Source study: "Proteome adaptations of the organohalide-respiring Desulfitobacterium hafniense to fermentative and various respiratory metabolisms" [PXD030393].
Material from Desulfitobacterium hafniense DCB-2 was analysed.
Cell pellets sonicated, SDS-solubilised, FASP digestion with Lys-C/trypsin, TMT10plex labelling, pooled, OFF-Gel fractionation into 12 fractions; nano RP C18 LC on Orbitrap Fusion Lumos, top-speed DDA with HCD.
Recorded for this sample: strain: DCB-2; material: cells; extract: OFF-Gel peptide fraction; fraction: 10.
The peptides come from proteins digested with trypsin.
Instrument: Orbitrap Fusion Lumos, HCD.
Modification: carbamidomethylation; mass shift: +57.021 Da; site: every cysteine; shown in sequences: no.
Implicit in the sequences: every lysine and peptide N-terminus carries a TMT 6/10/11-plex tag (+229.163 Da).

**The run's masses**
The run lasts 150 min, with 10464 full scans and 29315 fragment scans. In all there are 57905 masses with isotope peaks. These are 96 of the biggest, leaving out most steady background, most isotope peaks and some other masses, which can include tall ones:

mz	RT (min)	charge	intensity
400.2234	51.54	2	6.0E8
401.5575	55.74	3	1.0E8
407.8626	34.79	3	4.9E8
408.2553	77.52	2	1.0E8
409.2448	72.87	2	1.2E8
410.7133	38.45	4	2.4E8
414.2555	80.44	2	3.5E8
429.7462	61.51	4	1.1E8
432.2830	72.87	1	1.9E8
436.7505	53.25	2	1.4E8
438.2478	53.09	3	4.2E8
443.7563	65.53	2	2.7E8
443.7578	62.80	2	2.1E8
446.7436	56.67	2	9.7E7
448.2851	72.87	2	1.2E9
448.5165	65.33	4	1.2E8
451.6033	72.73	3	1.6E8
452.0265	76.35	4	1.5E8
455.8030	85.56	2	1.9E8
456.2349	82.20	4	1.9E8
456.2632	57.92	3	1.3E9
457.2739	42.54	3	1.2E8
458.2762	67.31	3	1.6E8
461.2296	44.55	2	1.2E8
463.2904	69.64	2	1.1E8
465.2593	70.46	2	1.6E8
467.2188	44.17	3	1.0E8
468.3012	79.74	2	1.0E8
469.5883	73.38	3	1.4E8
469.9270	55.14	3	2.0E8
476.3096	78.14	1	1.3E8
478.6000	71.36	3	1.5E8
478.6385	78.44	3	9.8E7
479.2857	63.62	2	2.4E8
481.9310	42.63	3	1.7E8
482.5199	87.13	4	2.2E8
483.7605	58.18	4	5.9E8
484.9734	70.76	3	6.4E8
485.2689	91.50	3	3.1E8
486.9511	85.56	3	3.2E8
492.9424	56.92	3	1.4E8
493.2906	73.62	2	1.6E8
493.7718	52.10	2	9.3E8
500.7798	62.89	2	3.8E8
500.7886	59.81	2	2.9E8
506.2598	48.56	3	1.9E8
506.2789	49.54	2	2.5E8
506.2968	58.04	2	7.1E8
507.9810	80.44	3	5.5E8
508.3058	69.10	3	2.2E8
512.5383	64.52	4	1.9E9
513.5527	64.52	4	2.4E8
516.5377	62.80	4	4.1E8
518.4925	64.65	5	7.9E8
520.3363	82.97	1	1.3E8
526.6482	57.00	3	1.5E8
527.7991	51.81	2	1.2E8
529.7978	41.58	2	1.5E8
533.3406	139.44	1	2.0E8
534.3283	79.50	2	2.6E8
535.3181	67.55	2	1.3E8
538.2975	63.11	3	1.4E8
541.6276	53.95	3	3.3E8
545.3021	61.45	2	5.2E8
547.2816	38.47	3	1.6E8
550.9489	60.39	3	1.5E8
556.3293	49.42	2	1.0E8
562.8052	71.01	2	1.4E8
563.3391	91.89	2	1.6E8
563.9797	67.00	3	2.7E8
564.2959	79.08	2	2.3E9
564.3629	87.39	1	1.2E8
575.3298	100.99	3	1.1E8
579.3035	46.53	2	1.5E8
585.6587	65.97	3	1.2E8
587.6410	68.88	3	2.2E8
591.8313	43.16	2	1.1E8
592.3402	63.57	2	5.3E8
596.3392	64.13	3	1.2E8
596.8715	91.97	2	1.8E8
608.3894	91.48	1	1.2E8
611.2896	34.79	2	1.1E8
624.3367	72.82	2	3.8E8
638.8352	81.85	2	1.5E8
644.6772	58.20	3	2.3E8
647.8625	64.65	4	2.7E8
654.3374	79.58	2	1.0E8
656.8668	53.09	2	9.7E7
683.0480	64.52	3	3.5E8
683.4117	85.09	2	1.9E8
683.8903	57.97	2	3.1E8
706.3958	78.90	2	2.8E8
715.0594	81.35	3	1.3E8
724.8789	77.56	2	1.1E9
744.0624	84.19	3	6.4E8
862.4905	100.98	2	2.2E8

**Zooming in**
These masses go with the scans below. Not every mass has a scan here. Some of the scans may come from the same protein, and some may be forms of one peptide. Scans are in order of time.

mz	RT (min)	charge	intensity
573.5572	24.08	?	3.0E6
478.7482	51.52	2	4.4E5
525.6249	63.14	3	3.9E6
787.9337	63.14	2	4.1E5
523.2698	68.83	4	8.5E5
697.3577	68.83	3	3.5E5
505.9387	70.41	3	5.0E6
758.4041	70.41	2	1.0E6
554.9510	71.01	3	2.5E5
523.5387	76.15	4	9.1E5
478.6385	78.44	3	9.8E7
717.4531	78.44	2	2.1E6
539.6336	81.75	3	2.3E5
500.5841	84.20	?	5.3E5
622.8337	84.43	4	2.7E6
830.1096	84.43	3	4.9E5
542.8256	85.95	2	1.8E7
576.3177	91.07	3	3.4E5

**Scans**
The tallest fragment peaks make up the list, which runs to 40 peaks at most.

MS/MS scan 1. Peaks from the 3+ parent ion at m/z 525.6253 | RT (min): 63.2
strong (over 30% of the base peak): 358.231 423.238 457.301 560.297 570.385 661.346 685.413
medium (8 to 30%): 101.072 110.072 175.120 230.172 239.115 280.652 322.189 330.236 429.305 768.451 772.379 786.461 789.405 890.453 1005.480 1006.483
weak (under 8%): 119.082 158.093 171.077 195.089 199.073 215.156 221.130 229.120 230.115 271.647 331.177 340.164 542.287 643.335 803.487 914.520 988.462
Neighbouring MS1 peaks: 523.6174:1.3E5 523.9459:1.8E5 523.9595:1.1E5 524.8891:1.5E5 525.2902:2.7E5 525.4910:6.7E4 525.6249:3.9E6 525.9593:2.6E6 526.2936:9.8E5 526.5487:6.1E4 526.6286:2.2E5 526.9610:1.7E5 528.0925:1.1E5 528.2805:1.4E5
Annotation:
101.072: Q immonium
110.072: H immonium
158.093: y1-17
175.120: y1
229.120: internal ID
230.115: internal TQ
230.172: intact tag
239.115: internal TH
271.647: y4-18^2
280.652: y4^2
322.189: y2
330.236: a1
331.177: y5^2
340.164: internal THT
358.231: b1
423.238: y3
429.305: a2
457.301: b2
542.287: y4-18
560.297: y4
570.385: b3
643.335: y5-18
661.346: y5
685.413: b4
768.451: b5-18
772.379: y6-17
786.461: b5
789.405: y6
890.453: y7
914.520: b6
988.462: y8-17
1005.480: y8
1006.483: y8+i
Proposed peptide: QVIDTQTHTFR
Confidence: 0.99
Other contenders: none
Protein: Transcriptional regulator, XRE family (Dhaf_2097, B8FRZ5)

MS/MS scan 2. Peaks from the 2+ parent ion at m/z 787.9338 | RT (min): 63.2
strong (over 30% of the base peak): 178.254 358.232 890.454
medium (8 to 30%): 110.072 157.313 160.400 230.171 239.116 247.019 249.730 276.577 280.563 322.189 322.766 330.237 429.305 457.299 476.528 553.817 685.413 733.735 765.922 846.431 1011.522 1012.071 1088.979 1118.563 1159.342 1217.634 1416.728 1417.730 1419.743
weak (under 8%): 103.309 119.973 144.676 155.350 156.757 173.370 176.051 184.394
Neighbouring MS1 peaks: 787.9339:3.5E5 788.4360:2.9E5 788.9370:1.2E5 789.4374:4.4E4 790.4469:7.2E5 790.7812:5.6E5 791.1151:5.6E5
The same neutral mass as scan 1, at another charge and at about the same time. The peaks in common include that scan's b1, b2, b4, y2 and y7.
Annotation:
110.072: H immonium
230.171: intact tag
322.189: y2
330.237: a1
358.232: b1
429.305: a2
457.299: b2
685.413: b4
890.454: y7
1118.563: y9
1217.634: y10
Proposed peptide: QVIDTQTHTFR
Confidence: 0.90
Other contenders: none
Protein: Transcriptional regulator, XRE family (Dhaf_2097, B8FRZ5)

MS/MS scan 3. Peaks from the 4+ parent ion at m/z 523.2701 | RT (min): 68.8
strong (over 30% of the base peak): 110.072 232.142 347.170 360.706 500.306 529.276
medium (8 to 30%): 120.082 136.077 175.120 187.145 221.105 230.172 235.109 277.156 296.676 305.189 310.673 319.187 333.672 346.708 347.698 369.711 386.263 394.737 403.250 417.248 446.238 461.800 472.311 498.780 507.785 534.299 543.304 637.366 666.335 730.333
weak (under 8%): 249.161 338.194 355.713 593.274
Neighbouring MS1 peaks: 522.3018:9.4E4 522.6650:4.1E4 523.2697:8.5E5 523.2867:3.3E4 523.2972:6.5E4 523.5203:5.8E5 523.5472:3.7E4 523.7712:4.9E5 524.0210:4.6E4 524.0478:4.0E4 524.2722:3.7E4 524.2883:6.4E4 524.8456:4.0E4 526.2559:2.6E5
Annotation:
110.072: H immonium
120.082: F immonium
136.077: Y immonium
175.120: y1
230.172: intact tag
232.142: y2
235.109: internal YA
249.161: internal IY-28
277.156: internal IY
310.673: b4-17^2
319.187: b4^2
347.170: y3
360.706: b5-18^2
369.711: b5^2
386.263: b2
417.248: b6-18^2
446.238: y4
472.311: a3
498.780: b7-18^2
500.306: b3
507.785: b7^2
529.276: y5-64
534.299: b8-18^2
543.304: b8^2
593.274: y5
637.366: b4
666.335: y6-64
730.333: y6
Proposed peptide: VGNHTIYAFQHM(+15.99)VN(+0.98)GR
Confidence: 0.98
Other contenders: none
Protein: Prokaryotic membrane lipoprotein lipid attachment site profile (Dhaf_0273, B8G0S2)

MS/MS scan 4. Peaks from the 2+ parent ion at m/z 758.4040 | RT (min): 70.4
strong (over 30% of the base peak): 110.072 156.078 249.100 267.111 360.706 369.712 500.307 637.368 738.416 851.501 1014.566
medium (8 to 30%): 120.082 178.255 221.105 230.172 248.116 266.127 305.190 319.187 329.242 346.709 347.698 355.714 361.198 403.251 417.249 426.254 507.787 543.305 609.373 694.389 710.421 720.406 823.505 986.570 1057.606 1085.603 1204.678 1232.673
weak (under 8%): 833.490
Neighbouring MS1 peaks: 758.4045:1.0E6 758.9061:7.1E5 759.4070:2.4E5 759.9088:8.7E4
Against scan 3, this peptide measures about 574.26 Da lighter. The peaks in common include scan 3's b3, b4, b5^2, b7^2 and b8^2. Shifted by that mass: that scan's y6 to 156.078 (y1 here).
Annotation:
110.072: H immonium
120.082: F immonium
156.078: y1
230.172: intact tag
266.127: y2-18
267.111: y2-17
329.242: b1
360.706: b5-18^2
361.198: b5-17^2
369.712: b5^2
417.249: b6-18^2
426.254: b6^2
500.307: b3
507.787: b7^2
543.305: b8^2
609.373: a4
637.368: b4
710.421: a5
720.406: b5-18
738.416: b5
823.505: a6
833.490: b6-18
851.501: b6
986.570: a7
1014.566: b7
1057.606: a8
1085.603: b8
1204.678: a9
1232.673: b9
Proposed peptide: VGNHTIYAFQH
Confidence: 0.99
Other contenders: none
Protein: Prokaryotic membrane lipoprotein lipid attachment site profile (Dhaf_0273, B8G0S2)

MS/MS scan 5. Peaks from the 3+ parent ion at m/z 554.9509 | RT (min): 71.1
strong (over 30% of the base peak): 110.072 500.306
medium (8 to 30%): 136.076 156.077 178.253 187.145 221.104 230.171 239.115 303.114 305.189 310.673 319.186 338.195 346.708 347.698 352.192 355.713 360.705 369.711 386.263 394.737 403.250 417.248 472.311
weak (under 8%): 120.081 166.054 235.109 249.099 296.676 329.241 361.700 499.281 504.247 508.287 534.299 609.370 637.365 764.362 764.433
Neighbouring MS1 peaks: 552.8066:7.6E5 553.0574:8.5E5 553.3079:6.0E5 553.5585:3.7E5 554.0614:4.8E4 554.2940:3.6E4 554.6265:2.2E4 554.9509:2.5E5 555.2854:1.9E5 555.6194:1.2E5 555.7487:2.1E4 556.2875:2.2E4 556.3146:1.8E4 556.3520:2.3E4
Compared with scan 4, this peptide measures about 147.04 Da heavier. Shared peaks include scan 4's b1, b3, b4 and b5^2. Shifted by that mass: that scan's y1 to 303.114 (y2 here).
Annotation:
110.072: H immonium
120.081: F immonium
136.076: Y immonium
166.054: y1
230.171: intact tag
235.109: internal YA
239.115: y2-64
303.114: y2
310.673: b4-17^2
319.186: b4^2
329.241: b1
360.705: b5-18^2
369.711: b5^2
386.263: b2
417.248: b6-18^2
472.311: a3
500.306: b3
534.299: b8-18^2
609.370: a4
637.365: b4
Proposed peptide: VGNHTIYAFQHM(+15.99)
Confidence: 0.95
Other contenders: VGNHTIYAFQH(+15.99)M (confidence 0.05)
Localization is not certain.
Protein: Prokaryotic membrane lipoprotein lipid attachment site profile (Dhaf_0273, B8G0S2)

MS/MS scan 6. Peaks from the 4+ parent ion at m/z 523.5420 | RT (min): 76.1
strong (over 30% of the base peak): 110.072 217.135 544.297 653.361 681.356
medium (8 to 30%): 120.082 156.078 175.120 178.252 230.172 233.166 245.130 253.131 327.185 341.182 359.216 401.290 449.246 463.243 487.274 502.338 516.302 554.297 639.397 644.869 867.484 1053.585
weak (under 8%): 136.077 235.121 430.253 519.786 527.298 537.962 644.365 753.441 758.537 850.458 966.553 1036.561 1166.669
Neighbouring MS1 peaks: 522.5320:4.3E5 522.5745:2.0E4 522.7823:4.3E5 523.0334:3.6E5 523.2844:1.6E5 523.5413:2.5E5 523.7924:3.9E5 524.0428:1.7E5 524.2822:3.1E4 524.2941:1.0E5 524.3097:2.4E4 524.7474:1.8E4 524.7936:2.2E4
Annotation:
110.072: H immonium
120.082: F immonium
175.120: y1
217.135: internal PF-28
230.172: intact tag
235.121: internal HP
245.130: internal PF
341.182: b5^2
359.216: b1
401.290: y3
430.253: b2
463.243: b7^2
487.274: b3
502.338: y4
516.302: a4
519.786: b8^2
527.298: y9^2
544.297: b4
554.297: b9-18^2
639.397: y5
653.361: a5
681.356: b5
753.441: y6
850.458: y7-17
867.484: y7
966.553: y8
1036.561: y9-17
1053.585: y9
1166.669: y10
Proposed peptide: EAGGHPFLSVNNHTLLR
Confidence: 0.99
Other contenders: none
Protein: Putative aminopeptidase (Dhaf_2391, B8FTI6)

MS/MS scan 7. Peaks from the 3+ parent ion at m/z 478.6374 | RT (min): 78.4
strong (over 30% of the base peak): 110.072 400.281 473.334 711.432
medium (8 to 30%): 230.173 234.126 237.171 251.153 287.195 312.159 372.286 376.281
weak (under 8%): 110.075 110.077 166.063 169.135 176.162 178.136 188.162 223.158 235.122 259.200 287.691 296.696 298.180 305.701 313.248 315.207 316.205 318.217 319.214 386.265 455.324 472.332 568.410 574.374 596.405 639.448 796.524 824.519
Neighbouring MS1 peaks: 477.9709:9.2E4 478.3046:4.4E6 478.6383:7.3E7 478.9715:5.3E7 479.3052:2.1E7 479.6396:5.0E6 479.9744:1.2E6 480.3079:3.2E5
Annotation:
110.072: H immonium
223.158: internal IH-28
230.173: intact tag
235.122: internal HP
237.171: y2^2
251.153: internal IH
259.200: a1
287.195: b1
305.701: y3^2
312.159: internal PVD
372.286: a2
376.281: y1
400.281: b2
455.324: y2-18
473.334: y2
568.410: a4
596.405: b4
711.432: b5
796.524: a6
824.519: b6
Proposed peptide: GIPVDIHPK
Confidence: 0.99
Other contenders: none
Protein: DNA gyrase subunit B (gyrB, B8FXX0)

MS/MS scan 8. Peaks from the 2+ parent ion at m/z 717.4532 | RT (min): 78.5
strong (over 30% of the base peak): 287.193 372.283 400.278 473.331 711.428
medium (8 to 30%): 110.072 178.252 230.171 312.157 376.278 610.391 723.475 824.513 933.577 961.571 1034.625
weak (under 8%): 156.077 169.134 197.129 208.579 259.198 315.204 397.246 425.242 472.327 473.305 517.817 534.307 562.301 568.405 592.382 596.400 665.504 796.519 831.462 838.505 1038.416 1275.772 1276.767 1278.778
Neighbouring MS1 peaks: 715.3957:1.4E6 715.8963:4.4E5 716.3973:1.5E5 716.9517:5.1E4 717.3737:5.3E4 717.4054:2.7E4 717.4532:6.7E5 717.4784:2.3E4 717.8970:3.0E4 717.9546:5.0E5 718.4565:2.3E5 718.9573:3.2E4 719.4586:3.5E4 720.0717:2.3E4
The same neutral mass as scan 7, in a different charge state and at about the same time. The peaks in common include scan 7's b1, b2, b4, b5, b6, y1 and y2.
Annotation:
110.072: H immonium
169.134: internal PV-28
197.129: internal PV
230.171: intact tag
259.198: a1
287.193: b1
312.157: internal PVD
372.283: a2
376.278: y1
400.278: b2
425.242: internal IPVD
473.331: y2
517.817: y7^2
562.301: internal PVDIH
568.405: a4
592.382: y3-18
596.400: b4
610.391: y3
711.428: b5
723.475: y4
796.519: a6
824.513: b6
838.505: y5
933.577: a7
961.571: b7
1034.625: y7
Proposed peptide: GIPVDIHPK
Confidence: 0.99
Other contenders: none
Protein: DNA gyrase subunit B (gyrB, B8FXX0)

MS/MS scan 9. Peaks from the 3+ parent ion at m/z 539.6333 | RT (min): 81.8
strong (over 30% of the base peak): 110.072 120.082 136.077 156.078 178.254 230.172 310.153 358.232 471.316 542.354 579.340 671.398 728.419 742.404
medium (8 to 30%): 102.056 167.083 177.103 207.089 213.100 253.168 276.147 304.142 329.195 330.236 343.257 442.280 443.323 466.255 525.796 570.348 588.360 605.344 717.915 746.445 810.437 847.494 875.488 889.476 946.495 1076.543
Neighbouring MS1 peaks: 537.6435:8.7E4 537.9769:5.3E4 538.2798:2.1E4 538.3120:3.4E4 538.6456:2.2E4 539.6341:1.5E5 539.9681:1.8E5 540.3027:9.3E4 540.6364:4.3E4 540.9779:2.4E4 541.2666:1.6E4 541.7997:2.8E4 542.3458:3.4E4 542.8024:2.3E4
Annotation:
102.056: E immonium
110.072: H immonium
120.082: F immonium
136.077: Y immonium
156.078: y1
213.100: y2
230.172: intact tag
310.153: y3
330.236: a1
358.232: b1
443.323: a2
466.255: y4
471.316: b2
542.354: b3
579.340: y5
671.398: b4
728.419: b5
742.404: y6
847.494: a6
875.488: b6
889.476: y7
946.495: y8
Proposed peptide: QLAEGFYIRPGH
Confidence: 0.99
Other contenders: none
Protein: Isocitrate/isopropylmalate dehydrogenase (Dhaf_1796, B8FQF2)

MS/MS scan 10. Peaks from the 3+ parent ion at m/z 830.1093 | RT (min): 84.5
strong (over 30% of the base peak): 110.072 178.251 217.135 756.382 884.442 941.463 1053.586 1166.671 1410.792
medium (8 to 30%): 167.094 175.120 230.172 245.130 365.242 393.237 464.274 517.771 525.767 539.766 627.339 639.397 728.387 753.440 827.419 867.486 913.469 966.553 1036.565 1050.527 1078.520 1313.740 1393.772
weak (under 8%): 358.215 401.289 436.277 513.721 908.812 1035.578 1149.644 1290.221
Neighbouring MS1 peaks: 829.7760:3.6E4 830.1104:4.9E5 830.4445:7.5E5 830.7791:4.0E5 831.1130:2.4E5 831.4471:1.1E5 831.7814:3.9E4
Compared with scan 6, the neutral mass is about 397.17 Da heavier. Shared peaks include that scan's y1, y3, y5, y6, y7, y8, y9 and y10. Shifted by that mass: that scan's b1 to 756.382 (b4 here), b2 to 827.419 (b5 here), b3 to 884.442 (b6 here), b4 to 941.463 (b7 here), b5 to 1078.520 (b8 here).
Annotation:
110.072: H immonium
175.120: y1
217.135: internal PF-28
230.172: intact tag
245.130: internal PF
358.215: internal PFL
365.242: a1
393.237: b1
401.289: y3
436.277: a2
464.274: b2
539.766: b8^2
627.339: b3
639.397: y5
728.387: a4
753.440: y6
756.382: b4
827.419: b5
867.486: y7
884.442: b6
913.469: a7
941.463: b7
966.553: y8
1035.578: y9-18
1036.565: y9-17
1050.527: a8
1053.586: y9
1078.520: b8
1149.644: y10-17
1166.671: y10
1313.740: y11
1393.772: y12-17
1410.792: y12
Proposed peptide: YAYEAGGHPFLSVNNHTLLR
Confidence: 0.99
Other contenders: none
Protein: Putative aminopeptidase (Dhaf_2391, B8FTI6)

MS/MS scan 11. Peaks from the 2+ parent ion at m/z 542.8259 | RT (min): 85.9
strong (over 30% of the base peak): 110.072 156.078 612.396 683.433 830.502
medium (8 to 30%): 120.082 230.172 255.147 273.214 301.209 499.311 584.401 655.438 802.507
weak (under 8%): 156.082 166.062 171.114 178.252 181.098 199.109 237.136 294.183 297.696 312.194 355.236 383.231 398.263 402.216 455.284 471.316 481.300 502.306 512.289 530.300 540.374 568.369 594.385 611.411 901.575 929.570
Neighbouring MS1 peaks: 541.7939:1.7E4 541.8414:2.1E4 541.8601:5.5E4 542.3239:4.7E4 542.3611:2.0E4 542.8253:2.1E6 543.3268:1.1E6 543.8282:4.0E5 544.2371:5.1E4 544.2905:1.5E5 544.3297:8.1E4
Annotation:
110.072: H immonium
120.082: F immonium
156.078: y1
171.114: internal PT-28
181.098: internal PT-18
199.109: internal PT
230.172: intact tag
237.136: y2-18
255.147: y2
273.214: a1
294.183: internal PTI-18
301.209: b1
312.194: internal PTI
383.231: internal PTIA
398.263: b2
402.216: y3
471.316: a3
481.300: b3-18
499.311: b3
530.300: internal PTIAF
584.401: a4
594.385: b4-18
612.396: b4
655.438: a5
683.433: b5
802.507: a6
830.502: b6
901.575: a7
929.570: b7
Proposed peptide: APTIAFVH
Confidence: 0.99
Other contenders: none
Protein: Prokaryotic membrane lipoprotein lipid attachment site profile (Dhaf_0273, B8G0S2)

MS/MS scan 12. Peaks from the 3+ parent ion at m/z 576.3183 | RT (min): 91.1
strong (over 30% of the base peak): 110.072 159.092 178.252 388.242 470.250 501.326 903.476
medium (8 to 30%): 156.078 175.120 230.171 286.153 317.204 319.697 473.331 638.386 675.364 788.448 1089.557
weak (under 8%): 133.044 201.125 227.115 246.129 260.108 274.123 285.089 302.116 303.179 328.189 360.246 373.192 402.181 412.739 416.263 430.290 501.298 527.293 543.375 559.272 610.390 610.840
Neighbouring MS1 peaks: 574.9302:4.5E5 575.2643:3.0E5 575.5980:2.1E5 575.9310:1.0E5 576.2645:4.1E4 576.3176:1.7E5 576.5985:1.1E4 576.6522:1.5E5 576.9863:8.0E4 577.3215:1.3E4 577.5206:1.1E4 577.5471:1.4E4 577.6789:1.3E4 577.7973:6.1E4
Annotation:
110.072: H immonium
133.044: C(cam) immonium
159.092: W immonium
175.120: y1
230.171: intact tag
246.129: internal CI-28
260.108: internal VC
274.123: internal CI
286.153: y2-17
302.116: internal WD
303.179: y2
317.204: b1
319.697: b4^2
328.189: internal DLV
360.246: a2
373.192: internal LVC
388.242: b2
402.181: internal CIQ
412.739: b5^2
416.263: y3
470.250: b6^2
473.331: a3
501.326: b3
559.272: y4-17
610.390: a4
638.386: b4
675.364: y5
788.448: y6
903.476: y7
1089.557: y8
Proposed peptide: SAIHWDLVCIQR
Confidence: 0.99
Other contenders: none
Protein: Putative aminopeptidase (Dhaf_2391, B8FTI6)

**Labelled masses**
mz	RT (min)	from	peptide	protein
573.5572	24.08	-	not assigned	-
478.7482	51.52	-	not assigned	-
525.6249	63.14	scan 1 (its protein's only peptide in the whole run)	QVIDTQTHTFR	Transcriptional regulator, XRE family (B8FRZ5) (rests on one peptide)
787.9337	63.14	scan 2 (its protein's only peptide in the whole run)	QVIDTQTHTFR	Transcriptional regulator, XRE family (B8FRZ5) (rests on one peptide)
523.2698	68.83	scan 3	VGNHTIYAFQHM(+15.99)VN(+0.98)GR	Prokaryotic membrane lipoprotein lipid attachment site profile (B8G0S2)
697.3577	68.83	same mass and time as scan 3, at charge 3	VGNHTIYAFQHM(+15.99)VN(+0.98)GR	Prokaryotic membrane lipoprotein lipid attachment site profile (B8G0S2)
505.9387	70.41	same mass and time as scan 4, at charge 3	VGNHTIYAFQH	Prokaryotic membrane lipoprotein lipid attachment site profile (B8G0S2)
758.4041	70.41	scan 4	VGNHTIYAFQH	Prokaryotic membrane lipoprotein lipid attachment site profile (B8G0S2)
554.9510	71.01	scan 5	VGNHTIYAFQHM(+15.99) (site uncertain)	Prokaryotic membrane lipoprotein lipid attachment site profile (B8G0S2)
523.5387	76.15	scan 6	EAGGHPFLSVNNHTLLR	Putative aminopeptidase (B8FTI6)
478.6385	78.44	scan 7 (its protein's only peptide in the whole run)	GIPVDIHPK	gyrB (rests on one peptide)
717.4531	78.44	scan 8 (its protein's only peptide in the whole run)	GIPVDIHPK	gyrB (rests on one peptide)
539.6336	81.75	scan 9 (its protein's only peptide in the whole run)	QLAEGFYIRPGH	Isocitrate/isopropylmalate dehydrogenase (B8FQF2) (rests on one peptide)
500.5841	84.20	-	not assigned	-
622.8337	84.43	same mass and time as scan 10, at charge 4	YAYEAGGHPFLSVNNHTLLR	Putative aminopeptidase (B8FTI6)
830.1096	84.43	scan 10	YAYEAGGHPFLSVNNHTLLR	Putative aminopeptidase (B8FTI6)
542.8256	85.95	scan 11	APTIAFVH	Prokaryotic membrane lipoprotein lipid attachment site profile (B8G0S2)
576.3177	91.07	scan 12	SAIHWDLVCIQR	Putative aminopeptidase (B8FTI6)

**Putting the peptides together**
- Scans 3, 4, 5 and 11: 4 peptides of Prokaryotic membrane lipoprotein lipid attachment site profile (Dhaf_0273, B8G0S2). These scans cover residues 69-92 of its 301 residues.
- Scans 6, 10 and 12: 3 peptides of Putative aminopeptidase (Dhaf_2391, B8FTI6). These scans cover residues 44-63 and 324-335 of its 370 residues.